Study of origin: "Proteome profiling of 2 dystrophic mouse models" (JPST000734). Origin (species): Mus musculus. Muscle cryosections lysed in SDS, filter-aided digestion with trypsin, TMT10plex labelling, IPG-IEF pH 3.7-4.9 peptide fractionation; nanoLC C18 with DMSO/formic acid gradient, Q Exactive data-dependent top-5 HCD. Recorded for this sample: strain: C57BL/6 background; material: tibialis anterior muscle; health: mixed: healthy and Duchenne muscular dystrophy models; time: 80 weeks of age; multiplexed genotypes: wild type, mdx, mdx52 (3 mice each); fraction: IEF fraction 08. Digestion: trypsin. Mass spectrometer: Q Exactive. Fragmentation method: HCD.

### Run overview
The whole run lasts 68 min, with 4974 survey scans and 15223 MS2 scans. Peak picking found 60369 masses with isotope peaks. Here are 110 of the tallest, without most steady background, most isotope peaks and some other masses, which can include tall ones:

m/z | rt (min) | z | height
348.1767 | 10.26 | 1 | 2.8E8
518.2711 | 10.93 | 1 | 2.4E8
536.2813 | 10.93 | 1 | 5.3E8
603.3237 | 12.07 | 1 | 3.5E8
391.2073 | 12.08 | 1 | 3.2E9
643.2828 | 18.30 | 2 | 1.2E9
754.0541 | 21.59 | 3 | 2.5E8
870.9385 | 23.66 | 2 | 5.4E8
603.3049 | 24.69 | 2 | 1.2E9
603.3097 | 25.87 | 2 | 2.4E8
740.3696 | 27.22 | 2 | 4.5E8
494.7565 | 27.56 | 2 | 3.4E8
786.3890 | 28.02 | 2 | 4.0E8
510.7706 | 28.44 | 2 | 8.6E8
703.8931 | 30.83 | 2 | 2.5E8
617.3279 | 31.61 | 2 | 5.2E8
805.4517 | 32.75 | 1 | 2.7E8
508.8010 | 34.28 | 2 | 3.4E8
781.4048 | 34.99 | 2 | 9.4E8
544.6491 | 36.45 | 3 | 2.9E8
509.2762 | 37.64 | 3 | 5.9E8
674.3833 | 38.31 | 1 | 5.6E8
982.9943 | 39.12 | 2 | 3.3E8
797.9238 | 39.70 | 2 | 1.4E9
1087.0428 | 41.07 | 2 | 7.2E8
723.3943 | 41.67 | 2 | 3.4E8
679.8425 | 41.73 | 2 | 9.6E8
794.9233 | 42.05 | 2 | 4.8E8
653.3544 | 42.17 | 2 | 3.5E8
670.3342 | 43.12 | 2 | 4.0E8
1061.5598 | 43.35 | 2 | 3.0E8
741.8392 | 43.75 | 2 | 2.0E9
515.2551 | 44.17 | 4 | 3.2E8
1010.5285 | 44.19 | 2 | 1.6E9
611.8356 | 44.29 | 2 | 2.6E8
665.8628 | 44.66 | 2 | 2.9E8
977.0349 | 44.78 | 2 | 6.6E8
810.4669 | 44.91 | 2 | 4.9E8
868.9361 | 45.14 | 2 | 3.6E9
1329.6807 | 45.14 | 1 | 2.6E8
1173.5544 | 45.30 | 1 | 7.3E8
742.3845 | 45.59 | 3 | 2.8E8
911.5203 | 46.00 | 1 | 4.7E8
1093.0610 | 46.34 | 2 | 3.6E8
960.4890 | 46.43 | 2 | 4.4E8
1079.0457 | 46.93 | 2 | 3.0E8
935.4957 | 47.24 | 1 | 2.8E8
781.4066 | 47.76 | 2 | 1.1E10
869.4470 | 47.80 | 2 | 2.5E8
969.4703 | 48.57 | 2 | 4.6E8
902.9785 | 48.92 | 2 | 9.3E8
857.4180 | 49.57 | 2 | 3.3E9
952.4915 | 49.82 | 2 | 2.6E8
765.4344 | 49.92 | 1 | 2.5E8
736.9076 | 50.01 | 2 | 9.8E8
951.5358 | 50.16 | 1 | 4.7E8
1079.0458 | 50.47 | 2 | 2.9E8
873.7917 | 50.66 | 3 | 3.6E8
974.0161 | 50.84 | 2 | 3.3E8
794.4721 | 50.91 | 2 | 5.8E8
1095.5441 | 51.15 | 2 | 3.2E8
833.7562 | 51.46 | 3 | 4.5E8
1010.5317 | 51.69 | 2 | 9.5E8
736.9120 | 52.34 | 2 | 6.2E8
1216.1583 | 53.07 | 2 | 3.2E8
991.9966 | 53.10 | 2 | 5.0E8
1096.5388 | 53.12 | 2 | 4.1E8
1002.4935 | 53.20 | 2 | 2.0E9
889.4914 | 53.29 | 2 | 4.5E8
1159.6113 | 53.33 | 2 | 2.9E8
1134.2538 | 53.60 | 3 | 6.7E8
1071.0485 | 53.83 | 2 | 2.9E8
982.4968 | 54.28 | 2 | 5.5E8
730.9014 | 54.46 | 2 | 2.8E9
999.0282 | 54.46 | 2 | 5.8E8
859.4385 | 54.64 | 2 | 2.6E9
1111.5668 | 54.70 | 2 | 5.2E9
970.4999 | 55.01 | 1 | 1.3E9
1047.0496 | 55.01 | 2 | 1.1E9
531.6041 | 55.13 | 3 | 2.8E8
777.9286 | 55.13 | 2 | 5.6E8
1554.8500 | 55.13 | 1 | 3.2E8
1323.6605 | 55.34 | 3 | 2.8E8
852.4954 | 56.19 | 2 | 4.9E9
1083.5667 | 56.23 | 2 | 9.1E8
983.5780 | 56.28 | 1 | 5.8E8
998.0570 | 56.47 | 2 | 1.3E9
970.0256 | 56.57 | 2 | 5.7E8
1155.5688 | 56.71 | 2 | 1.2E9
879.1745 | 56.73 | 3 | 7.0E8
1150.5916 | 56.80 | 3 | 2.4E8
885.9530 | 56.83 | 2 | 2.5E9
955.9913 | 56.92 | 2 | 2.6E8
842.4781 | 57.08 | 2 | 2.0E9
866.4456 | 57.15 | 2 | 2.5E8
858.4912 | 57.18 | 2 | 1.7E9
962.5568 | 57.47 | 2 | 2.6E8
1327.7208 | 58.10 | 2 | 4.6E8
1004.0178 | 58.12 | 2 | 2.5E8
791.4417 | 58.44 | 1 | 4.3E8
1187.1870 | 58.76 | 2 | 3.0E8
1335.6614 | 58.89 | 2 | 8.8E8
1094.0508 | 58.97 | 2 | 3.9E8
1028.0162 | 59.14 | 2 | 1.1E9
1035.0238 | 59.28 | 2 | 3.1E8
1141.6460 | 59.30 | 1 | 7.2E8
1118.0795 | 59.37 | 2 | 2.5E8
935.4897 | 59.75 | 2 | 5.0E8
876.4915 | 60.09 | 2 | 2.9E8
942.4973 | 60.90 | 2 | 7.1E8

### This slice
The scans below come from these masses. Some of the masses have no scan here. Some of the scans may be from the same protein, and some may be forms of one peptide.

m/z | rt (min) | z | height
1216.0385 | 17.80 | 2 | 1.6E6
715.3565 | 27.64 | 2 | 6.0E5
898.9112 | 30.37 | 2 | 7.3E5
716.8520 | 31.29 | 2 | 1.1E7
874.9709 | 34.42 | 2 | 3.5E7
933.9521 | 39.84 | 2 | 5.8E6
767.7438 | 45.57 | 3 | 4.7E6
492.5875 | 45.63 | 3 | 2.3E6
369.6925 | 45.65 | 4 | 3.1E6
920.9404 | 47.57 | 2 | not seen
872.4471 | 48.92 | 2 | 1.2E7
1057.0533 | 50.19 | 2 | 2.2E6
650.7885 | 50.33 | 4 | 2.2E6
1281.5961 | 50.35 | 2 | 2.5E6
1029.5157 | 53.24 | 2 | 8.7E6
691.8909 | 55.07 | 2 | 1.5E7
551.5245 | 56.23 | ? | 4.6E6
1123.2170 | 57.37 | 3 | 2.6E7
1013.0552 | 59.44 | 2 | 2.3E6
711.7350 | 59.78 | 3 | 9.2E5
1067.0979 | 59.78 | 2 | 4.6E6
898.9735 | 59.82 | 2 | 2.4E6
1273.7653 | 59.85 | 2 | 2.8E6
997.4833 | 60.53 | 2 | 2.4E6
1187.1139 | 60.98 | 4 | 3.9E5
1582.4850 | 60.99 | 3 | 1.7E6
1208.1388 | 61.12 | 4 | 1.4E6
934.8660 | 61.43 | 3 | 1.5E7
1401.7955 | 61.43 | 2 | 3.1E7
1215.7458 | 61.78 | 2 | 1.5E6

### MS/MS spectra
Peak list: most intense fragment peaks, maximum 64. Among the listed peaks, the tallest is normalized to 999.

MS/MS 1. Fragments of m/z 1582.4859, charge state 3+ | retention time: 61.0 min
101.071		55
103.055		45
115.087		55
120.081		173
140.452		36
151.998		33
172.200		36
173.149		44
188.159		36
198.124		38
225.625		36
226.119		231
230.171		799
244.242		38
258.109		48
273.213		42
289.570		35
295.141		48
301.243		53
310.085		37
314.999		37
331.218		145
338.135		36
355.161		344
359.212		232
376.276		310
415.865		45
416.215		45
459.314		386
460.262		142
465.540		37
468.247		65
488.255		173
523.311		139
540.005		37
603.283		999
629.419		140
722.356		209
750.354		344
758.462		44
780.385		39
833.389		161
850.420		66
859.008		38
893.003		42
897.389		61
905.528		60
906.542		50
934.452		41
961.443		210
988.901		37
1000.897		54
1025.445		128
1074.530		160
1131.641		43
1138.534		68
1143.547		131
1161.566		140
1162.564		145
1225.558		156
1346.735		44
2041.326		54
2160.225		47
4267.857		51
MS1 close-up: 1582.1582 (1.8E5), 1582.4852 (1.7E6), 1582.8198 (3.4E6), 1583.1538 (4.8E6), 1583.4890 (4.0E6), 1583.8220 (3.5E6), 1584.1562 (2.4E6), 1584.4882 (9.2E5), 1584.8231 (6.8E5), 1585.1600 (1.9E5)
Potential peptides: {"(tmt)-EEDFM(ox)QLSPQELISVISNDSLNVEK(tmt)EEVVFEAVM(ox)K(tmt)": 0.90}
Protein: Kelch-like protein 41 (Klhl41, A2AUC9)
Matched peaks: 376.276 -> y1, 523.311 -> y2, 359.212 -> b1, 488.255 -> b2, 603.283 -> b3, 750.354 -> b4, 897.389 -> b5, 1025.445 -> b6, 1138.534 -> b7, 1225.558 -> b8, 459.314 -> y2-CH4SO, 629.419 -> y4-CH4SO, 758.462 -> y5-CH4SO, 905.528 -> y6-CH4SO, 833.389 -> b5-CH4SO, 961.443 -> b6-CH4SO, 1074.530 -> b7-CH4SO, 1161.566 -> b8-CH4SO, 331.218 -> a1, 460.262 -> a2, 722.356 -> a4, 355.161 -> int PQE, 468.247 -> int PQEL, 101.071 -> Q immonium, 120.081 -> F immonium, 230.171 -> cleaved tag, 1162.564 -> b8-CH4SO M+1

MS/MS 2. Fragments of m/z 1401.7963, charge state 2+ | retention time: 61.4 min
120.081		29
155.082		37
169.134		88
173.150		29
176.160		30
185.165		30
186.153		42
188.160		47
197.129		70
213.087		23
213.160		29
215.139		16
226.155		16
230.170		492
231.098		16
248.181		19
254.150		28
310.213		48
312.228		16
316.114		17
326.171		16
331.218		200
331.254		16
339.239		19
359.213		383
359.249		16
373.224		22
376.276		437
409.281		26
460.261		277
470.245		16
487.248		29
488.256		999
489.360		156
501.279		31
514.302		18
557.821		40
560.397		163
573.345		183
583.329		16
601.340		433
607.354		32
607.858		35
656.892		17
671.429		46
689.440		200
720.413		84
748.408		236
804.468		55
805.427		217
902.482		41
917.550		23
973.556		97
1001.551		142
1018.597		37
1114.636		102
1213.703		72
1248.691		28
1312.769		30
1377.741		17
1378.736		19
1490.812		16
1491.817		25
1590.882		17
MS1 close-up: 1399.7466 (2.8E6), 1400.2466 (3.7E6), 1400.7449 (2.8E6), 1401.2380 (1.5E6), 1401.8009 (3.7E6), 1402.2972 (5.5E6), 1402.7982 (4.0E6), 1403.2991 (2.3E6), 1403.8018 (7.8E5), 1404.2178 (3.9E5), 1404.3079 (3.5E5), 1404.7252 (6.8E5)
Potential peptides: {"(tmt)-EEIFGPVLVVLETETLDEAIK(tmt)": 0.99}
Protein: Methylmalonate-semialdehyde/malonate-semialdehyde dehydrogenase [acylating], mitochondrial (Aldh6a1, Q9EQ20)
Matched peaks: 376.276 -> y1, 489.360 -> y2, 560.397 -> y3, 689.440 -> y4, 804.468 -> y5, 917.550 -> y6, 1018.597 -> y7, 1248.691 -> y9, 1377.741 -> y10, 1490.812 -> y11, 359.213 -> b1, 488.256 -> b2, 601.340 -> b3, 748.408 -> b4, 805.427 -> b5, 902.482 -> b6, 1001.551 -> b7, 1114.636 -> b8, 1213.703 -> b9, 1312.769 -> b10, 359.249 -> y1-NH3, 671.429 -> y4-H2O, 470.245 -> b2-H2O, 583.329 -> b3-H2O, 331.218 -> a1, 460.261 -> a2, 573.345 -> a3, 720.413 -> a4, 973.556 -> a7, 155.082 -> int GP, 169.134 -> int PV-CO, 185.165 -> int VL-CO, 197.129 -> int PV, 213.087 -> int ET-H2O, 213.160 -> int VL, 215.139 -> int TL, 231.098 -> int ET, 254.150 -> int GPV, 310.213 -> int PVL, 312.228 -> int VLV, 316.114 -> int DEA, 409.281 -> int PVLV, 120.081 -> F immonium, 230.170 -> cleaved tag, 1378.736 -> y10 M+1, 1491.817 -> y11 M+1

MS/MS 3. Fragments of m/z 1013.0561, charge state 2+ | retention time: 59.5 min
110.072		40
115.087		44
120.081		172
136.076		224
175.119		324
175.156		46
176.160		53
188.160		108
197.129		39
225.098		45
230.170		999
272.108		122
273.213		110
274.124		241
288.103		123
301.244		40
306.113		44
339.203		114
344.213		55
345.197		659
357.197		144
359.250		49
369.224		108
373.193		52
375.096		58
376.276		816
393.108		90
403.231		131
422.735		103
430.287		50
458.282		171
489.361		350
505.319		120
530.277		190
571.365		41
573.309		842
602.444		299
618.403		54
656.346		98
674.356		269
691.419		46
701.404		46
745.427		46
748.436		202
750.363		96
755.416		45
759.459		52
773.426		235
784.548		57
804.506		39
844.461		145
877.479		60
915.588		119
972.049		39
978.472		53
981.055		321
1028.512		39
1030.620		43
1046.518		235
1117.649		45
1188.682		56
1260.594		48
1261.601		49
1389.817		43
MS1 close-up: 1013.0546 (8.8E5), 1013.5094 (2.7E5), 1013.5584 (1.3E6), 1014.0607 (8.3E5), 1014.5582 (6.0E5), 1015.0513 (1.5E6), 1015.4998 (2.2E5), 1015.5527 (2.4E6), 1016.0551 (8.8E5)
Potential peptides: {"(tmt)-DLDTVASDM(ox)MVLLK(tmt)": 0.55, "(tmt)-DLDTVASDMM(ox)VLLK(tmt)": 0.40}
Protein: Retinoid-inducible serine carboxypeptidase (Scpep1, Q920A5)
Matched peaks, taking the likeliest candidate: 376.276 -> y1, 489.361 -> y2, 602.444 -> y3, 345.197 -> b1, 458.282 -> b2, 573.309 -> b3, 674.356 -> b4, 773.426 -> b5, 844.461 -> b6, 1046.518 -> b8, 359.250 -> y1-NH3, 915.588 -> y6-CH4SO, 1030.620 -> y7-CH4SO, 1117.649 -> y8-CH4SO, 1188.682 -> y9-CH4SO, 656.346 -> b4-H2O, 755.416 -> b5-H2O, 1028.512 -> b8-H2O, 1260.594 -> b10-CH4SO, 430.287 -> a2, 745.427 -> a5, 981.055 -> p-CH4SO++, 230.170 -> cleaved tag, 1261.601 -> b10-CH4SO M+1

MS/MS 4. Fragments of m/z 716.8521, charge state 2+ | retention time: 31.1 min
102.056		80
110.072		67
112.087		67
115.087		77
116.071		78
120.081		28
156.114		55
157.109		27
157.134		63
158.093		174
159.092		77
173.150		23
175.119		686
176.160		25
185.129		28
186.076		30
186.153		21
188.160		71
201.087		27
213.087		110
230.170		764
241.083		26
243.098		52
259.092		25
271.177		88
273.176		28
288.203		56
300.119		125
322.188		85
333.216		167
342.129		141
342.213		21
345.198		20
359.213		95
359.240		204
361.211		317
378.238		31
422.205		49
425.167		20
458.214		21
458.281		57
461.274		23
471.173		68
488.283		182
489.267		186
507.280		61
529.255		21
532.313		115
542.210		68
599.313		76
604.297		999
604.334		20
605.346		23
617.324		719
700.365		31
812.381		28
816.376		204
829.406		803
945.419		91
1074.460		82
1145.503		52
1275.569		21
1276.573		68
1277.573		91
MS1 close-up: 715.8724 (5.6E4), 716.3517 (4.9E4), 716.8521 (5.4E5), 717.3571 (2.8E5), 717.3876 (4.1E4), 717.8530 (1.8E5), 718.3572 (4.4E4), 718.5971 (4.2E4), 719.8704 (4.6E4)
Potential peptides: {"(tmt)-MQDPDEEALR": 0.99}
Protein: LIM domain-binding protein 3 (Ldb3, Q9JKS4)
Matched peaks: 175.119 -> y1, 288.203 -> y2, 359.240 -> y3, 488.283 -> y4, 617.324 -> y5, 829.406 -> y7, 361.211 -> b1, 489.267 -> b2, 604.297 -> b3, 816.376 -> b5, 945.419 -> b6, 1074.460 -> b7, 1145.503 -> b8, 157.109 -> y1-H2O, 158.093 -> y1-NH3, 271.177 -> y2-NH3, 342.213 -> y3-NH3, 599.313 -> y5-H2O, 812.381 -> y7-NH3, 333.216 -> a1, 461.274 -> a2, 157.134 -> int AL-CO, 185.129 -> int AL, 201.087 -> int EA, 213.087 -> int DP, 241.083 -> int EE-H2O, 259.092 -> int EE, 342.129 -> int PDE, 471.173 -> int PDEE, 542.210 -> int PDEEA, 102.056 -> E immonium, 112.087 -> R-NH3 immonium, 230.170 -> cleaved tag

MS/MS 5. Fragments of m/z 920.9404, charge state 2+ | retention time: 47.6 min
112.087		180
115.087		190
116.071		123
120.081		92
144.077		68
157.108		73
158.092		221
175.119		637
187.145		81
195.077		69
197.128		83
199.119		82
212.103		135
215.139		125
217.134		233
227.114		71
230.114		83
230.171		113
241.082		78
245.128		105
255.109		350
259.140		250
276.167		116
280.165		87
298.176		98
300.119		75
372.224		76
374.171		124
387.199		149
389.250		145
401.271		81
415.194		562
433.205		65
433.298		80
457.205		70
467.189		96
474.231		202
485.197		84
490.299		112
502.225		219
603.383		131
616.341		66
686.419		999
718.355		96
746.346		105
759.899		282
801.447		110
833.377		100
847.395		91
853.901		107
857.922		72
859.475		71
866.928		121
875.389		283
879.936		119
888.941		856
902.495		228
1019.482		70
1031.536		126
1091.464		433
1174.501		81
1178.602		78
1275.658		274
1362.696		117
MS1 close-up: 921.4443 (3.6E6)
Potential peptides: {"(ac)-TDRSPFETDM(ox)LTLTR": 0.99}
Protein: Fructose-1,6-bisphosphatase isozyme 2 (Fbp2, P70695)
Matched peaks: 175.119 -> y1, 276.167 -> y2, 389.250 -> y3, 490.299 -> y4, 603.383 -> y5, 415.194 -> b3, 502.225 -> b4, 746.346 -> b6, 875.389 -> b7, 1091.464 -> b9, 157.108 -> y1-H2O, 158.092 -> y1-NH3, 259.140 -> y2-NH3, 372.224 -> y3-NH3, 686.419 -> y6-CH4SO, 801.447 -> y7-CH4SO, 902.495 -> y8-CH4SO, 1031.536 -> y9-CH4SO, 1178.602 -> y10-CH4SO, 1275.658 -> y11-CH4SO, 1362.696 -> y12-CH4SO, 241.082 -> b2-H2O, 485.197 -> b4-NH3, 1174.501 -> b10-CH4SO, 116.071 -> a1, 387.199 -> a3, 474.231 -> a4, 718.355 -> a6, 847.395 -> a7, 888.941 -> p-CH4SO++, 374.171 -> int PFE, 112.087 -> R-NH3 immonium, 120.081 -> F immonium

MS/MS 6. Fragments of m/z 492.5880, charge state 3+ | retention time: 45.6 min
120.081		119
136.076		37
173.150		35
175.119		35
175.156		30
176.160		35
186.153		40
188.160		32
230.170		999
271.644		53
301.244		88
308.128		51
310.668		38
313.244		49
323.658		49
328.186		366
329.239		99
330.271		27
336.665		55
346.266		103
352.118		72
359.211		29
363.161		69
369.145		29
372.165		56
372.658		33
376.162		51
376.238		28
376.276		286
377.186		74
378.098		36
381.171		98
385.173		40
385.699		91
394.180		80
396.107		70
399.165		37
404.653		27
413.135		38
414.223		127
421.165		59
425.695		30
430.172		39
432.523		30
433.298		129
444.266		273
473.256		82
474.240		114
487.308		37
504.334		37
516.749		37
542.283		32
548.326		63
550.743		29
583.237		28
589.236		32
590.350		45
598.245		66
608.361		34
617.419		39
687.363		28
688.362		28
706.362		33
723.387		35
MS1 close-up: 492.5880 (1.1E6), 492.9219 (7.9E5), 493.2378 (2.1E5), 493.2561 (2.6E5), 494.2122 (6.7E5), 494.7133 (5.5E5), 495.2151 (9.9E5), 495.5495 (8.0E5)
Potential peptides: {"(tmt)-VDFDDIQK(tmt) with a calcium ion in place of two protons (+37.947 Da); the site is not settled": 0.90}
Protein: Troponin T, fast skeletal muscle (Tnnt3, Q9QZ47)
Matched peaks: 376.276 -> y1, 504.334 -> y2, 617.419 -> y3, 385.699 -> y4++, 516.749 -> y6++, 329.239 -> b1, 444.266 -> b2, 706.362 -> b4, 487.308 -> y2-NH3, 377.186 -> y4-NH3++, 301.244 -> a1, 120.081 -> F immonium, 230.170 -> cleaved tag

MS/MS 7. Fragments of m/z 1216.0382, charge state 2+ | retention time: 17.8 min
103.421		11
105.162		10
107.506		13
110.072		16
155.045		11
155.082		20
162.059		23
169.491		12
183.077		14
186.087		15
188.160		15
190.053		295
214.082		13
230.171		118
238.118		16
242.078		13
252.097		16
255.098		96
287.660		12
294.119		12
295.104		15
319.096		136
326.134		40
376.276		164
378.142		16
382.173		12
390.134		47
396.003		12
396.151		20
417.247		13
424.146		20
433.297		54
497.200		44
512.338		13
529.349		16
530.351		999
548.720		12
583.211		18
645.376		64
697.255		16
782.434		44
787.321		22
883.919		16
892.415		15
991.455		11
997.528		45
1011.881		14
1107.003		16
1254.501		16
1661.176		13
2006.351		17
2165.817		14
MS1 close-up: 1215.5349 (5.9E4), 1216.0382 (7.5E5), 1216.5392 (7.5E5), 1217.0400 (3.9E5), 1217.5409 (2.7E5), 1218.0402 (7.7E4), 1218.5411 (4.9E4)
Potential peptides: {"(ac)-M(ox)EANGSPGTSGSANDSQHDPGK(tmt)": 0.90}
Protein: RNA-binding protein Musashi homolog 2 (Msi2, Q920Q6)
Matched peaks: 376.276 -> y1, 433.297 -> y2, 530.351 -> y3, 645.376 -> y4, 782.434 -> y5, 997.528 -> y7, 190.053 -> b1, 319.096 -> b2, 390.134 -> b3, 512.338 -> y3-H2O, 883.919 -> y16-NH3++, 255.098 -> b2-CH4SO, 326.134 -> b3-CH4SO, 497.200 -> b5-CH4SO, 162.059 -> a1, 155.082 -> int PG, 186.087 -> int AN, 110.072 -> H immonium, 230.171 -> cleaved tag

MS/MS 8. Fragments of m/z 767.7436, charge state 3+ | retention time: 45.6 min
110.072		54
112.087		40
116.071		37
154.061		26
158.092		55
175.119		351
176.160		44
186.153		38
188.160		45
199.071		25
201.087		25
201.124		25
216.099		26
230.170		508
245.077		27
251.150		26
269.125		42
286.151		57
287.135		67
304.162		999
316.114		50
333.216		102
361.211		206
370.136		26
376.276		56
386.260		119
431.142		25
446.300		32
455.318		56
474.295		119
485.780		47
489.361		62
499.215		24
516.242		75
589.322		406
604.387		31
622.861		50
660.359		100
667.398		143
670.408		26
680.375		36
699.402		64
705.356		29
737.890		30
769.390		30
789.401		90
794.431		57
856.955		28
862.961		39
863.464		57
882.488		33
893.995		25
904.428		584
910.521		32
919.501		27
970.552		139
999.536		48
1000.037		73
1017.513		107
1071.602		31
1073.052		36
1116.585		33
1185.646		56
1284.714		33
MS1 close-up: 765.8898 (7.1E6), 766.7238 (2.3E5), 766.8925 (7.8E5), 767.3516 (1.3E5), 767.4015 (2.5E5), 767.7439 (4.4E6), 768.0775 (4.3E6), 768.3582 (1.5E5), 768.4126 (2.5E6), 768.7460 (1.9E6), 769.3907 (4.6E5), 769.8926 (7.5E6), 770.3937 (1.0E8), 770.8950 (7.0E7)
Potential peptides: {"(tmt)-MLDAEDIVNTPK(tmt)PDER": 0.99}
Protein: Alpha-actinin-2 (Actn2, Q9JI91)
Matched peaks: 175.119 -> y1, 304.162 -> y2, 516.242 -> y4, 970.552 -> y6, 485.780 -> y6++, 1071.602 -> y7, 1185.646 -> y8, 1284.714 -> y9, 699.402 -> y10++, 856.955 -> y13++, 361.211 -> b1, 474.295 -> b2, 589.322 -> b3, 660.359 -> b4, 789.401 -> b5, 904.428 -> b6, 1017.513 -> b7, 1116.585 -> b8, 999.536 -> b14++, 158.092 -> y1-NH3, 286.151 -> y2-H2O, 287.135 -> y2-NH3, 499.215 -> y4-NH3, 333.216 -> a1, 446.300 -> a2, 201.087 -> int AE, 216.099 -> int NT, 245.077 -> int ED, 316.114 -> int DAE, 431.142 -> int DAED, 455.318 -> int PK(tmt), 667.398 -> int PK(tmt)PD, 670.408 -> int NTPK(tmt), 112.087 -> R-NH3 immonium, 230.170 -> cleaved tag, 1000.037 -> b14++ M+1

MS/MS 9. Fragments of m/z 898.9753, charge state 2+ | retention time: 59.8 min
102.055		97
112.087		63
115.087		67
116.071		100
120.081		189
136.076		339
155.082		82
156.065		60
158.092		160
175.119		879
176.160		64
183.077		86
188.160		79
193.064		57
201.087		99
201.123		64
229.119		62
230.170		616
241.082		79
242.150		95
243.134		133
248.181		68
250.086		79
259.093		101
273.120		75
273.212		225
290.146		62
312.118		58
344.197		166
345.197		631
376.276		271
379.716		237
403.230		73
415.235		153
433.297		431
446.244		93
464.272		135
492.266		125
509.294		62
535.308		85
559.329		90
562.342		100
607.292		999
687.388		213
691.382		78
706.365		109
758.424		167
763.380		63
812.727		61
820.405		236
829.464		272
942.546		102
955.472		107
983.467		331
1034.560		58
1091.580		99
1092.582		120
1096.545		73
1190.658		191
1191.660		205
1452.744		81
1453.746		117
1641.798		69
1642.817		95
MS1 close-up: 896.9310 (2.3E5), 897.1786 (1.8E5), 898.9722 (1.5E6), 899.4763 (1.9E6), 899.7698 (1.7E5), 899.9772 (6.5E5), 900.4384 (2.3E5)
Potential peptides: {"(tmt)-DFN(deam)VGGYIQAVLDR": 0.99}
Protein: Glycogen phosphorylase, muscle form (Pygm, Q9WUB3)
Matched peaks: 175.119 -> y1, 290.146 -> y2, 403.230 -> y3, 1034.560 -> y9, 1091.580 -> y10, 1190.658 -> y11, 1452.744 -> y13, 345.197 -> b1, 492.266 -> b2, 607.292 -> b3, 706.365 -> b4, 763.380 -> b5, 820.405 -> b6, 983.467 -> b7, 1096.545 -> b8, 158.092 -> y1-NH3, 273.120 -> y2-NH3, 464.272 -> a2, 955.472 -> a7, 201.123 -> int LD-CO, 229.119 -> int LD, 242.150 -> int IQ, 112.087 -> R-NH3 immonium, 120.081 -> F immonium, 136.076 -> Y immonium, 230.170 -> cleaved tag, 1092.582 -> y10 M+1, 1191.660 -> y11 M+1, 1453.746 -> y13 M+1

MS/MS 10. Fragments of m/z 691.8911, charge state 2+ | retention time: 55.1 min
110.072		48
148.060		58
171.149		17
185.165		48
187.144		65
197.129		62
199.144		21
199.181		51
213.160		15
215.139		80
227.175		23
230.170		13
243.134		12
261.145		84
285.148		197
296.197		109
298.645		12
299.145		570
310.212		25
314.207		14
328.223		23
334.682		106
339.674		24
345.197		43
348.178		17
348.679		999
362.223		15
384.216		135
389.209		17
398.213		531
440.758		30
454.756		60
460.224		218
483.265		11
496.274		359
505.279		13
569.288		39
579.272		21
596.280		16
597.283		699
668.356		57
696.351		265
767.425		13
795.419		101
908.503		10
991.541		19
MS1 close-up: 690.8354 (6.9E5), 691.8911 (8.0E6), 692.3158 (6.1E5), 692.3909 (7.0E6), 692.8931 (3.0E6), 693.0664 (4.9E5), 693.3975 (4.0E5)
Potential peptides: {"(tmt)-DDHVVITLLE": 0.99}
Protein: Actin-binding Rho-activating protein (Abra, Q8BUZ1)
Matched peaks: 148.060 -> y1, 261.145 -> y2, 345.197 -> b1, 460.224 -> b2, 597.283 -> b3, 696.351 -> b4, 795.419 -> b5, 398.213 -> b5++, 908.503 -> b6, 454.756 -> b6++, 505.279 -> b7++, 243.134 -> y2-H2O, 579.272 -> b3-H2O, 389.209 -> b5-H2O++, 991.541 -> b7-H2O, 496.274 -> b7-H2O++, 569.288 -> a3, 668.356 -> a4, 767.425 -> a5, 171.149 -> int VV-CO, 185.165 -> int VI-CO, 187.144 -> int IT-CO, 197.129 -> int IT-H2O, 199.144 -> int VV, 199.181 -> int LL-CO, 213.160 -> int VI, 215.139 -> int IT, 227.175 -> int LL, 296.197 -> int VIT-H2O, 310.212 -> int ITL-H2O, 314.207 -> int VIT, 328.223 -> int ITL, 110.072 -> H immonium, 230.170 -> cleaved tag

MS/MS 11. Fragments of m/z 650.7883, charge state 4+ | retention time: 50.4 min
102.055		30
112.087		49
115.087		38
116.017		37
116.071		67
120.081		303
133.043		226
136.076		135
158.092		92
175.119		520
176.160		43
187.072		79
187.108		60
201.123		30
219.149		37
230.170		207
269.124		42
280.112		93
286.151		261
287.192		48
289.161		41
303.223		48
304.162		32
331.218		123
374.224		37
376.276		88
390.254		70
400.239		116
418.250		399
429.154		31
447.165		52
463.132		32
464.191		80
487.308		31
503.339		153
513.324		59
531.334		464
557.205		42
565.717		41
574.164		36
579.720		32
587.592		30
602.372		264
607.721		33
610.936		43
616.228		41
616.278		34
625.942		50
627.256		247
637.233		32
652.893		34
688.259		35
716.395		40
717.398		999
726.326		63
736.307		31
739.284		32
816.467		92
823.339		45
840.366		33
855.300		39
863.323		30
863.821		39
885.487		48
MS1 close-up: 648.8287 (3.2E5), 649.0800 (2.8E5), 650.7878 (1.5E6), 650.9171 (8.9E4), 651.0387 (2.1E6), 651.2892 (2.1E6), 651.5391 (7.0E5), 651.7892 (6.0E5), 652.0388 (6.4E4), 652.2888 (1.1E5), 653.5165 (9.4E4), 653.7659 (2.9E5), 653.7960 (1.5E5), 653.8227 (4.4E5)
Potential peptides: {"(tmt)-TSLADVC(cam)FVEEQNNVYC(cam)ER and a calcium ion in place of two protons (+37.947 Da), position not fixed by the fragments": 0.90}
Protein: LIM domain-binding protein 3 (Ldb3, Q9JKS4)
Matched peaks: 175.119 -> y1, 304.162 -> y2, 464.191 -> y3, 627.256 -> y4, 726.326 -> y5, 840.366 -> y6, 739.284 -> y11++, 331.218 -> b1, 418.250 -> b2, 531.334 -> b3, 602.372 -> b4, 717.398 -> b5, 816.467 -> b6, 158.092 -> y1-NH3, 286.151 -> y2-H2O, 447.165 -> y3-NH3, 823.339 -> y6-NH3, 400.239 -> b2-H2O, 513.324 -> b3-H2O, 303.223 -> a1, 390.254 -> a2, 503.339 -> a3, 187.072 -> int AD, 201.123 -> int SL, 574.164 -> int C(cam)FVE(ca), 102.055 -> E immonium, 112.087 -> R-NH3 immonium, 120.081 -> F immonium, 133.043 -> C(cam) immonium, 136.076 -> Y immonium, 230.170 -> cleaved tag

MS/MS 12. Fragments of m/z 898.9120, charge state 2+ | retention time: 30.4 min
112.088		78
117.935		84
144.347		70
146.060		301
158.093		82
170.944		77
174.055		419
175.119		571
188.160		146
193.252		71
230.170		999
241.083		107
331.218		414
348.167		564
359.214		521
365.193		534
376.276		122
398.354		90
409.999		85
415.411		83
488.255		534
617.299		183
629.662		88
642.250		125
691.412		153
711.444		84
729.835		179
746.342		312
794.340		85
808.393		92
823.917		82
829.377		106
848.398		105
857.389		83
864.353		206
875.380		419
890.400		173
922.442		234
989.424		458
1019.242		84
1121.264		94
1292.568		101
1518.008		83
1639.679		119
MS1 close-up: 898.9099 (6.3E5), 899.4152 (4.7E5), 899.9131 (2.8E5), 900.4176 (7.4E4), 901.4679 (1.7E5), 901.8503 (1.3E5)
Potential peptides: {"(tmt)-EEEEENVQSEW(kyn)R": 0.90}
Protein: Supervillin (Svil, Q8K4L3)
Matched peaks: 175.119 -> y1, 365.193 -> y2, 808.393 -> y6, 922.442 -> y7, 359.214 -> b1, 488.255 -> b2, 617.299 -> b3, 746.342 -> b4, 875.380 -> b5, 989.424 -> b6, 158.093 -> y1-NH3, 348.167 -> y2-NH3, 331.218 -> a1, 890.400 -> p-NH3++, 112.088 -> R-NH3 immonium, 230.170 -> cleaved tag

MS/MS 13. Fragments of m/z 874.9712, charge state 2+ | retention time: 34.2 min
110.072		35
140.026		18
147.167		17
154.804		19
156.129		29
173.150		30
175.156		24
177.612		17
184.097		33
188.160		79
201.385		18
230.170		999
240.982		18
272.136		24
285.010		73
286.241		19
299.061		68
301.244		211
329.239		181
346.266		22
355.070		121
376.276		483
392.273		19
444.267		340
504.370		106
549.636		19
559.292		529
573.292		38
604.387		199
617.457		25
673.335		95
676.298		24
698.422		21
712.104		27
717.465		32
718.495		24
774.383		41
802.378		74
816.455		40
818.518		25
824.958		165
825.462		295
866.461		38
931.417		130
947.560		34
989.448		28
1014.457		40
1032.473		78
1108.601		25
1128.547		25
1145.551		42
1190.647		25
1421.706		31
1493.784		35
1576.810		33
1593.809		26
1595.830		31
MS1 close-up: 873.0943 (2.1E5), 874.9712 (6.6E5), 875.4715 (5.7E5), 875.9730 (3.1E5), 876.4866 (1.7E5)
Potential peptides: {"(tmt)-VDDNEETIK(succ)K(tmt)": 0.90}
Protein: Adenylate kinase isoenzyme 1 (Ak1, Q9R0Y5)
Matched peaks: 376.276 -> y1, 604.387 -> y2, 717.465 -> y3, 818.518 -> y4, 947.560 -> y5, 1190.647 -> y7, 329.239 -> b1, 444.267 -> b2, 559.292 -> b3, 673.335 -> b4, 802.378 -> b5, 931.417 -> b6, 1032.473 -> b7, 1145.551 -> b8, 1014.457 -> b7-H2O, 301.244 -> a1, 774.383 -> a5, 866.461 -> p-NH3++, 230.170 -> cleaved tag

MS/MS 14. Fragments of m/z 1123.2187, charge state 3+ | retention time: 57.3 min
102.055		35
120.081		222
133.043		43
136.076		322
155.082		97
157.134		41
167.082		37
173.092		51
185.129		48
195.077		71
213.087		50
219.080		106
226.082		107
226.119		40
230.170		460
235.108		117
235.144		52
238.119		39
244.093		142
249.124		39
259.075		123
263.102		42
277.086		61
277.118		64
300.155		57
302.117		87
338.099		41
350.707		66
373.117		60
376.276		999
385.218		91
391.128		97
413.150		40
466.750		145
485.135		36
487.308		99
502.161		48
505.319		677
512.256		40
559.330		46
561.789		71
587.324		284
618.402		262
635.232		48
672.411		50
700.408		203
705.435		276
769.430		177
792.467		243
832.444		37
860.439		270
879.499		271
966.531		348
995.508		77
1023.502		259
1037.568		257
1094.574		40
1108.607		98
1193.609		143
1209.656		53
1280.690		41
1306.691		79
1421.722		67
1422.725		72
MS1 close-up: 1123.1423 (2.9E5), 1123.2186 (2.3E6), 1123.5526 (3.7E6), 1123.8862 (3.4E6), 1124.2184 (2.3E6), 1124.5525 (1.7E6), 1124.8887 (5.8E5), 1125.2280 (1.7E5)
Potential peptides: {"(tmt)-EK(succ)LC(cam)YVALDFENEM(ox)ATAASSSSLEK(tmt)": 0.90}
Protein: Actin, alpha skeletal muscle (Acta1, P68134) (or a close relative)
Matched peaks: 376.276 -> y1, 505.319 -> y2, 618.402 -> y3, 705.435 -> y4, 792.467 -> y5, 879.499 -> y6, 966.531 -> y7, 1037.568 -> y8, 1108.607 -> y9, 1209.656 -> y10, 1280.690 -> y11, 587.324 -> b2, 700.408 -> b3, 350.707 -> b3++, 860.439 -> b4, 1023.502 -> b5, 512.256 -> b5++, 561.789 -> b6++, 1193.609 -> b7, 1306.691 -> b8, 1421.722 -> b9, 487.308 -> y2-H2O, 559.330 -> a2, 672.411 -> a3, 832.444 -> a4, 995.508 -> a5, 155.082 -> int AT-H2O, 157.134 -> int AL-CO, 173.092 -> int AT, 185.129 -> int AL, 219.080 -> int M(ox)A, 226.082 -> int EN-H2O, 235.108 -> int DF-CO, 244.093 -> int EN, 249.124 -> int FE-CO, 259.075 -> int EM(ox)-H2O, 263.102 -> int DF, 277.086 -> int EM(ox), 277.118 -> int FE, 300.155 -> int ALD, 373.117 -> int NEM(ox)-H2O, 391.128 -> int NEM(ox), 102.055 -> E immonium, 120.081 -> F immonium, 133.043 -> C(cam) immonium, 136.076 -> Y immonium, 230.170 -> cleaved tag, 1422.725 -> b9 M+1

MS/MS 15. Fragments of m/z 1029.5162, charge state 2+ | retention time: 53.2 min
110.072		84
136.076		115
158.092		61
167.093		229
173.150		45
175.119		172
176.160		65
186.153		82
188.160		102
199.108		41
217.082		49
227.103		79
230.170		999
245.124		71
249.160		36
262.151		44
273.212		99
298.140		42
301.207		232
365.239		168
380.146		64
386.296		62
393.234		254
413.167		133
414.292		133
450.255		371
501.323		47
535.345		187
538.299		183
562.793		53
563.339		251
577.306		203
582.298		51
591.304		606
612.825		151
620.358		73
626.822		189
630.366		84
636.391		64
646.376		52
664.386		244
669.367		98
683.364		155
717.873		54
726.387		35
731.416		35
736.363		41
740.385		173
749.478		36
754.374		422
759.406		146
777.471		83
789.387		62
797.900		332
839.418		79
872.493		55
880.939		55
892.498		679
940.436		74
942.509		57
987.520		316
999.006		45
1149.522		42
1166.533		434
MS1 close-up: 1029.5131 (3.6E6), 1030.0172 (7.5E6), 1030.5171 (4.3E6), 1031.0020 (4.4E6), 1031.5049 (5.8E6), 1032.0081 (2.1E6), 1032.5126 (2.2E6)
Potential peptides: {"(tmt)-YGLTLDPEADSEYLSR": 0.99}
Protein: Supervillin (Svil, Q8K4L3)
Matched peaks: 175.119 -> y1, 262.151 -> y2, 538.299 -> y4, 754.374 -> y6, 940.436 -> y8, 1166.533 -> y10, 393.234 -> b1, 450.255 -> b2, 563.339 -> b3, 664.386 -> b4, 777.471 -> b5, 892.498 -> b6, 158.092 -> y1-NH3, 245.124 -> y2-NH3, 736.363 -> y6-H2O, 646.376 -> b4-H2O, 365.239 -> a1, 535.345 -> a3, 636.391 -> a4, 749.478 -> a5, 199.108 -> int PE-CO, 217.082 -> int SE, 227.103 -> int PE, 298.140 -> int PEA, 380.146 -> int SEY, 413.167 -> int DPEA, 136.076 -> Y immonium, 230.170 -> cleaved tag

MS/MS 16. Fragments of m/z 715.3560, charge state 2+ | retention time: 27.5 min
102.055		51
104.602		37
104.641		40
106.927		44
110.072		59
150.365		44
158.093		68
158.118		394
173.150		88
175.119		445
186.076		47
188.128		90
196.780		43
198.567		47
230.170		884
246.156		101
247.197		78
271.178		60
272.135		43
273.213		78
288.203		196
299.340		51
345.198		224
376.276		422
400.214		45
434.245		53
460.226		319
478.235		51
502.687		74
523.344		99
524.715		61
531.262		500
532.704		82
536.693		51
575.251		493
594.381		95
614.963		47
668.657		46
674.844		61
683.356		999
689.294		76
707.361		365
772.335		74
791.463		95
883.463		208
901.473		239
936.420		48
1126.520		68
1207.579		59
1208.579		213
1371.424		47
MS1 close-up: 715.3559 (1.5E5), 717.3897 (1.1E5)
Potential peptides: {"(tmt)-DDDNM(ox)AFK(tmt)": 0.99}
Protein: Monocarboxylate transporter 10 (Slc16a10, Q3U9N9)
Matched peaks: 376.276 -> y1, 523.344 -> y2, 594.381 -> y3, 345.198 -> b1, 460.226 -> b2, 575.251 -> b3, 689.294 -> b4, 791.463 -> y5-CH4SO, 772.335 -> b5-CH4SO, 683.356 -> p-CH4SO++, 230.170 -> cleaved tag

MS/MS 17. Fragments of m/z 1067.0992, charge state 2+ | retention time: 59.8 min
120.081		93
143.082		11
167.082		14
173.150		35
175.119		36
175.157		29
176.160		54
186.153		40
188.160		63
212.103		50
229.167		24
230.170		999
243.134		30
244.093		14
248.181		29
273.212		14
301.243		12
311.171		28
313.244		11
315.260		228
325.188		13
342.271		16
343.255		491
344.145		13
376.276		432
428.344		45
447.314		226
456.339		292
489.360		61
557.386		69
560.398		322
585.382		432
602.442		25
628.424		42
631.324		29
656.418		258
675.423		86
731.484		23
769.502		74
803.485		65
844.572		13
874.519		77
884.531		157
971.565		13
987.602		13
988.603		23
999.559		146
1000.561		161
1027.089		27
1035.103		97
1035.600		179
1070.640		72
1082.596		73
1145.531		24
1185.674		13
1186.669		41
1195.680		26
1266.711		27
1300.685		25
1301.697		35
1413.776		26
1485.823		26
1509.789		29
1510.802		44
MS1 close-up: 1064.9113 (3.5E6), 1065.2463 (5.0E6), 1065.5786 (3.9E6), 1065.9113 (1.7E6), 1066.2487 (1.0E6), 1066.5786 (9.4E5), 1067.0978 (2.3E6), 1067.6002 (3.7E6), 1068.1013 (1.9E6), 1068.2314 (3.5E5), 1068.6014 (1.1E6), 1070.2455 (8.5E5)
Potential peptides: {"(tmt)-LLEALDDM(ox)LAQDIAK(tmt)": 0.99}
Protein: EH domain-containing protein 2 (Ehd2, Q8BH64)
Matched peaks: 376.276 -> y1, 447.314 -> y2, 560.398 -> y3, 675.423 -> y4, 803.485 -> y5, 874.519 -> y6, 987.602 -> y7, 343.255 -> b1, 456.339 -> b2, 585.382 -> b3, 656.418 -> b4, 769.502 -> b5, 884.531 -> b6, 999.559 -> b7, 1070.640 -> y8-CH4SO, 1185.674 -> y9-CH4SO, 1413.776 -> y11-CH4SO, 1082.596 -> b8-CH4SO, 1195.680 -> b9-CH4SO, 1266.711 -> b10-CH4SO, 315.260 -> a1, 428.344 -> a2, 557.386 -> a3, 628.424 -> a4, 971.565 -> a7, 1035.103 -> p-CH4SO++, 243.134 -> int LE, 244.093 -> int QD, 344.145 -> int LDD, 230.170 -> cleaved tag, 1000.561 -> b7 M+1, 1035.600 -> p-CH4SO++ M+1
Probable second peptide in the scan: (tmt)-DATNVGDEGGFAPNILENNEALELLK(tmt) [z=3] - 489.360 -> y2, 602.442 -> y3, 631.324 -> b4, 731.484 -> y4, 844.572 -> y5, 1145.531 -> b10

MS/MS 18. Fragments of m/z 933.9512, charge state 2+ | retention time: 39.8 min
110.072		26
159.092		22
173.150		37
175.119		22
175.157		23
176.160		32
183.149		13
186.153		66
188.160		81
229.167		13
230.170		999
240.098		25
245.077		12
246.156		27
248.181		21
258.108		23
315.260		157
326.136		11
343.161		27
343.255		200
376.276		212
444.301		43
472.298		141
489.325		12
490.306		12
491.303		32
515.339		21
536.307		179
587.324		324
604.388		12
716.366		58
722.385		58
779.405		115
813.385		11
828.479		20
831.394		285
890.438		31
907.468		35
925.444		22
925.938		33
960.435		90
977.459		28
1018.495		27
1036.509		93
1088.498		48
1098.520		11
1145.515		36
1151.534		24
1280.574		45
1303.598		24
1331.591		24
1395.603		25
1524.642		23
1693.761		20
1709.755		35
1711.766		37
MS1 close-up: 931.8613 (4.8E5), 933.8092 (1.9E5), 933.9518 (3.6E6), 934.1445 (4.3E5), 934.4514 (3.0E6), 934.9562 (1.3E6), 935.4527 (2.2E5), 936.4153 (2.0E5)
Potential peptides: {"(tmt)-IEDEDEQGWC(cam)K(tmt)": 0.99}
Protein: Protein kinase C and casein kinase substrate in neurons protein 2 (Pacsin2, Q9WVE8)
Matched peaks: 376.276 -> y1, 536.307 -> y2, 722.385 -> y3, 779.405 -> y4, 907.468 -> y5, 1036.509 -> y6, 1151.534 -> y7, 1280.574 -> y8, 1395.603 -> y9, 1524.642 -> y10, 343.255 -> b1, 472.298 -> b2, 587.324 -> b3, 716.366 -> b4, 831.394 -> b5, 960.435 -> b6, 1088.498 -> b7, 1145.515 -> b8, 1331.591 -> b9, 890.438 -> y5-NH3, 1018.495 -> y6-H2O, 813.385 -> b5-H2O, 315.260 -> a1, 444.301 -> a2, 1303.598 -> a9, 925.444 -> p-NH3++, 240.098 -> int EQ-H2O, 245.077 -> int ED, 258.108 -> int EQ, 159.092 -> W immonium, 230.170 -> cleaved tag, 925.938 -> p-NH3++ M+1

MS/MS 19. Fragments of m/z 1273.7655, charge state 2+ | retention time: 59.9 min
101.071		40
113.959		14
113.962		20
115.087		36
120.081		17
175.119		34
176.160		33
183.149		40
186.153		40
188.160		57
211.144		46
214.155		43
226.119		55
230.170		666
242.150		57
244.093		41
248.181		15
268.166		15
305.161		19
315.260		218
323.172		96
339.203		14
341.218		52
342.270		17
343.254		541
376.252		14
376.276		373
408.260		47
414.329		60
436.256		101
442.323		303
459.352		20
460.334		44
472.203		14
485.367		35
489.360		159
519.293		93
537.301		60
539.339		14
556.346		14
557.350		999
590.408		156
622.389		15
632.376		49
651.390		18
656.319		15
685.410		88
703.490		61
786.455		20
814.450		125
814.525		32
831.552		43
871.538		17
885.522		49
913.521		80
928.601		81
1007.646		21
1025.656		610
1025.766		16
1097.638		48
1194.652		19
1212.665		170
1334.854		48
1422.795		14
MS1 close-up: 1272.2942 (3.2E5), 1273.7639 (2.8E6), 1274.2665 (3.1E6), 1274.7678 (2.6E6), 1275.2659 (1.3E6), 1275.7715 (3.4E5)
Potential peptides: {"(tmt)-LVN(deam)QEVLADPLVPPQLTIK(tmt)": 0.99}
Protein: NADH-ubiquinone oxidoreductase 75 kDa subunit, mitochondrial (Ndufs1, Q91VD9)
Matched peaks: 376.276 -> y1, 489.360 -> y2, 590.408 -> y3, 703.490 -> y4, 831.552 -> y5, 928.601 -> y6, 1025.656 -> y7, 1334.854 -> y10, 343.254 -> b1, 442.323 -> b2, 557.350 -> b3, 685.410 -> b4, 814.450 -> b5, 913.521 -> b6, 1097.638 -> b8, 1212.665 -> b9, 1422.795 -> b11, 814.525 -> y5-NH3, 1007.646 -> y7-H2O, 539.339 -> b3-H2O, 1194.652 -> b9-H2O, 315.260 -> a1, 414.329 -> a2, 786.455 -> a5, 885.522 -> a6, 183.149 -> int PL-CO, 211.144 -> int PL, 214.155 -> int QL-CO, 226.119 -> int PQ, 242.150 -> int QL, 244.093 -> int N(deam)Q, 323.172 -> int PPQ, 339.203 -> int PQL, 436.256 -> int PPQL, 472.203 -> int VN(deam)QE, 537.301 -> int PPQLT, 632.376 -> int PLVPPQ, 101.071 -> Q immonium, 230.170 -> cleaved tag

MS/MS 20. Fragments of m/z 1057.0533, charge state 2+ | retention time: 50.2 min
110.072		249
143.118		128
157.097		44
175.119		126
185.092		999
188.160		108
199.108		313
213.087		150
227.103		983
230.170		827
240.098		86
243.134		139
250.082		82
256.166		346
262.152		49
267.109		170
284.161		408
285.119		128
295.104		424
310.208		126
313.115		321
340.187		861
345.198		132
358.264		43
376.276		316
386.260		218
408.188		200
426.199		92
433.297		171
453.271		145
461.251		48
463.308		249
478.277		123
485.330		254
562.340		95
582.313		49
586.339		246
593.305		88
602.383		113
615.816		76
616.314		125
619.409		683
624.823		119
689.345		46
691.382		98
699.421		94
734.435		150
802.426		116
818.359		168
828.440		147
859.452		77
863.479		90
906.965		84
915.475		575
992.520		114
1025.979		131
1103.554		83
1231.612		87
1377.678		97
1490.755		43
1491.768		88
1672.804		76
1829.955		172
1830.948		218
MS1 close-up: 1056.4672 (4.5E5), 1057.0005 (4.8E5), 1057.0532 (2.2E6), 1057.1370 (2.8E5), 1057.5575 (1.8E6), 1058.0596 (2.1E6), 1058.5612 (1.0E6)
Potential peptides: {"(ac)-AAVPELLEQQEEDRSK(tmt)": 0.99}
Protein: Sorting nexin-5 (Snx5, Q9D8U8)
Matched peaks: 376.276 -> y1, 463.308 -> y2, 619.409 -> y3, 734.435 -> y4, 863.479 -> y5, 992.520 -> y6, 624.823 -> y8++, 1377.678 -> y9, 689.345 -> y9++, 1490.755 -> y10, 802.426 -> y11++, 1829.955 -> y13, 915.475 -> y13++, 185.092 -> b2, 284.161 -> b3, 358.264 -> y1-H2O, 602.383 -> y3-NH3, 1231.612 -> y8-NH3, 615.816 -> y8-H2O++, 616.314 -> y8-NH3++, 906.965 -> y13-NH3++, 157.097 -> a2, 256.166 -> a3, 340.187 -> int PEL, 453.271 -> int PELL, 582.313 -> int PELLE, 230.170 -> cleaved tag, 1830.948 -> y13 M+1

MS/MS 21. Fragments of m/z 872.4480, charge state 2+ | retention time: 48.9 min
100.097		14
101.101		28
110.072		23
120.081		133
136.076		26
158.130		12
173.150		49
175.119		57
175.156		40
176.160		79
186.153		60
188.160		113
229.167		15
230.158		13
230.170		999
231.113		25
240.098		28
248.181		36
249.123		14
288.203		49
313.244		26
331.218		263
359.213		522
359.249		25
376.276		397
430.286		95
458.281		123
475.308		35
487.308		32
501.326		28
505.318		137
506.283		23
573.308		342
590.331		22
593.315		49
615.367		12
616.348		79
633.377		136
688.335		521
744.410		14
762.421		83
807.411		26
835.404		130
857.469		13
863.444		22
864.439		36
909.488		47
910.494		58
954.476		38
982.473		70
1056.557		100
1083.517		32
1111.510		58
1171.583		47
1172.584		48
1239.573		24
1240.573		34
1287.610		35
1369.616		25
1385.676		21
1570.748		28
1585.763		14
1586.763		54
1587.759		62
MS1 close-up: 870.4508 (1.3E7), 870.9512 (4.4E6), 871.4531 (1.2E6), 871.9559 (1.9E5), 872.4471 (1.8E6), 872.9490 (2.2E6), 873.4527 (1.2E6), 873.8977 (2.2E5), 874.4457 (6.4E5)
Potential peptides: {"(tmt)-EVDDFFEQEK(tmt)": 0.99}
Protein: Sorting nexin-5 (Snx5, Q9D8U8)
Matched peaks: 376.276 -> y1, 505.318 -> y2, 633.377 -> y3, 762.421 -> y4, 909.488 -> y5, 1056.557 -> y6, 1171.583 -> y7, 1385.676 -> y9, 359.213 -> b1, 458.281 -> b2, 573.308 -> b3, 688.335 -> b4, 835.404 -> b5, 982.473 -> b6, 1111.510 -> b7, 1239.573 -> b8, 359.249 -> y1-NH3, 487.308 -> y2-H2O, 615.367 -> y3-H2O, 616.348 -> y3-NH3, 744.410 -> y4-H2O, 331.218 -> a1, 430.286 -> a2, 807.411 -> a5, 954.476 -> a6, 1083.517 -> a7, 863.444 -> p-H2O++, 120.081 -> F immonium, 230.170 -> cleaved tag, 1172.584 -> y7 M+1, 1240.573 -> b8 M+1

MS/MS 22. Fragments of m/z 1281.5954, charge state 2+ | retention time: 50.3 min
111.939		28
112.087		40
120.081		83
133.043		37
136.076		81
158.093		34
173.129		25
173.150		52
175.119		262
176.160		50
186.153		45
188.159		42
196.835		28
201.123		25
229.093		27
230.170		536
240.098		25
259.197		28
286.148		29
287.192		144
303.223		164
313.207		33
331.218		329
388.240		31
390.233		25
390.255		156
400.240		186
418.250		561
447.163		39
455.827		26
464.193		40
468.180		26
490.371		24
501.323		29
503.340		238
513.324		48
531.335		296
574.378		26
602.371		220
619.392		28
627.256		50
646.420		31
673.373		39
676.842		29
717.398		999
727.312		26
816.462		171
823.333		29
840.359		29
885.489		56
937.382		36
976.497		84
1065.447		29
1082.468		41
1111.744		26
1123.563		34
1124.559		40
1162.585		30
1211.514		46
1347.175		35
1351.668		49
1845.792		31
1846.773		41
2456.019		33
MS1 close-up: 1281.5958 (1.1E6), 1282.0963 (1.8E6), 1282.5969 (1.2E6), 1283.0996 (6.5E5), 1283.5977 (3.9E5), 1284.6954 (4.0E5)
Compared with scan 11, the neutral mass is about 37.95 Da lighter. Recurring here: scan 11's b2, b3, b4, b5, b6, y1, y3 and y4.
Potential peptides: {"(tmt)-TSLADVC(cam)FVEEQNNVYC(cam)ER": 0.99}
Protein: LIM domain-binding protein 3 (Ldb3, Q9JKS4)
Matched peaks: 175.119 -> y1, 464.193 -> y3, 627.256 -> y4, 1082.468 -> y8, 1211.514 -> y9, 1845.792 -> y14, 331.218 -> b1, 418.250 -> b2, 531.335 -> b3, 602.371 -> b4, 717.398 -> b5, 816.462 -> b6, 976.497 -> b7, 1123.563 -> b8, 1351.668 -> b10, 158.093 -> y1-NH3, 286.148 -> y2-H2O, 447.163 -> y3-NH3, 823.333 -> y6-NH3, 937.382 -> y7-NH3, 1065.447 -> y8-NH3, 400.240 -> b2-H2O, 513.324 -> b3-H2O, 303.223 -> a1, 390.255 -> a2, 503.340 -> a3, 574.378 -> a4, 173.129 -> int SL-CO, 201.123 -> int SL, 229.093 -> int NN, 112.087 -> R-NH3 immonium, 120.081 -> F immonium, 133.043 -> C(cam) immonium, 136.076 -> Y immonium, 230.170 -> cleaved tag, 1124.559 -> b8 M+1

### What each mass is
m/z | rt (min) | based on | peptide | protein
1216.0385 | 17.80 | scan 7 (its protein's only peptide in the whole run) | (ac)-M(ox)EANGSPGTSGSANDSQHDPGK(tmt) | Msi2 (rests on one peptide)
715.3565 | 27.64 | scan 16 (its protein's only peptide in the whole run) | (tmt)-DDDNM(ox)AFK(tmt) | Slc16a10 (rests on one peptide)
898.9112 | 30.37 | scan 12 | (tmt)-EEEEENVQSEW(kyn)R | Svil
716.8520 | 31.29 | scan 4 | (tmt)-MQDPDEEALR | Ldb3
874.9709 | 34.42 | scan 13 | (tmt)-VDDNEETIK(succ)K(tmt) | Ak1
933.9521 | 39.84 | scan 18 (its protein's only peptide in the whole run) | (tmt)-IEDEDEQGWC(cam)K(tmt) | Pacsin2 (rests on one peptide)
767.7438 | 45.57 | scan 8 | (tmt)-MLDAEDIVNTPK(tmt)PDER | Actn2
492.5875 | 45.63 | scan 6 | (tmt)-VDFDDIQK(tmt) with a calcium ion in place of two protons (+37.947 Da); the site is not settled | Tnnt3
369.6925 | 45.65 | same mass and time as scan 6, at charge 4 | (tmt)-VDFDDIQK(tmt) with a calcium ion in place of two protons (+37.947 Da) (unlocalised) | Tnnt3
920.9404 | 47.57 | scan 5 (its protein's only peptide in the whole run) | (ac)-TDRSPFETDM(ox)LTLTR | Fbp2 (rests on one peptide)
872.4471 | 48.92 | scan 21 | (tmt)-EVDDFFEQEK(tmt) | Snx5
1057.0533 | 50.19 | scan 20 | (ac)-AAVPELLEQQEEDRSK(tmt) | Snx5
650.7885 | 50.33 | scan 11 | (tmt)-TSLADVC(cam)FVEEQNNVYC(cam)ER + a calcium ion in place of two protons (+37.947 Da) (site open) | Ldb3
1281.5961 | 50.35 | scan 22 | (tmt)-TSLADVC(cam)FVEEQNNVYC(cam)ER | Ldb3
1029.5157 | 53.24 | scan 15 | (tmt)-YGLTLDPEADSEYLSR | Svil
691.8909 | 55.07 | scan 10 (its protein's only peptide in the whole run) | (tmt)-DDHVVITLLE | Abra (rests on one peptide)
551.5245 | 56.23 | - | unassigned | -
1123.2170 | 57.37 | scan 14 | (tmt)-EK(succ)LC(cam)YVALDFENEM(ox)ATAASSSSLEK(tmt) | Acta1 (or a close relative)
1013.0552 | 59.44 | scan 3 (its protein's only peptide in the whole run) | (tmt)-DLDTVASDM(ox)MVLLK(tmt) (site uncertain) | Scpep1 (rests on one peptide)
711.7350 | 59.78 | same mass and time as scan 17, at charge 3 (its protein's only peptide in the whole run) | (tmt)-LLEALDDM(ox)LAQDIAK(tmt) | Ehd2 (rests on one peptide)
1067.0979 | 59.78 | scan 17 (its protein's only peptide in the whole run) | (tmt)-LLEALDDM(ox)LAQDIAK(tmt) | Ehd2 (rests on one peptide)
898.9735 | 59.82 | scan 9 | (tmt)-DFN(deam)VGGYIQAVLDR | Pygm
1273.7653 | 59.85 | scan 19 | (tmt)-LVN(deam)QEVLADPLVPPQLTIK(tmt) | Ndufs1
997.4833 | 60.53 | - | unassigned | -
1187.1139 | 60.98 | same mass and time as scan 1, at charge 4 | (tmt)-EEDFM(ox)QLSPQELISVISNDSLNVEK(tmt)EEVVFEAVM(ox)K(tmt) | Klhl41
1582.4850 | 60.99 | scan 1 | (tmt)-EEDFM(ox)QLSPQELISVISNDSLNVEK(tmt)EEVVFEAVM(ox)K(tmt) | Klhl41
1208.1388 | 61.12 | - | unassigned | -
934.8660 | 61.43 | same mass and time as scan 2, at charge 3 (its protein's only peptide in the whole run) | (tmt)-EEIFGPVLVVLETETLDEAIK(tmt) | Aldh6a1 (rests on one peptide)
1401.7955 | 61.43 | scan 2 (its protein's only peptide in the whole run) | (tmt)-EEIFGPVLVVLETETLDEAIK(tmt) | Aldh6a1 (rests on one peptide)
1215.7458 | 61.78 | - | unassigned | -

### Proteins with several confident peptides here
- Scans 4, 11 and 22: 2 peptides of LIM domain-binding protein 3 (Ldb3, Q9JKS4). These scans cover residues 284-293 and 578-596 of its 723 residues.
- Scans 12 and 15: 2 peptides of Supervillin (Svil, Q8K4L3). These scans cover residues 115-130 and 1827-1838 of its 2170 residues.
- Scans 20 and 21: 2 peptides of Sorting nexin-5 (Snx5, Q9D8U8). These scans cover residues 2-17 and 204-213 of its 404 residues.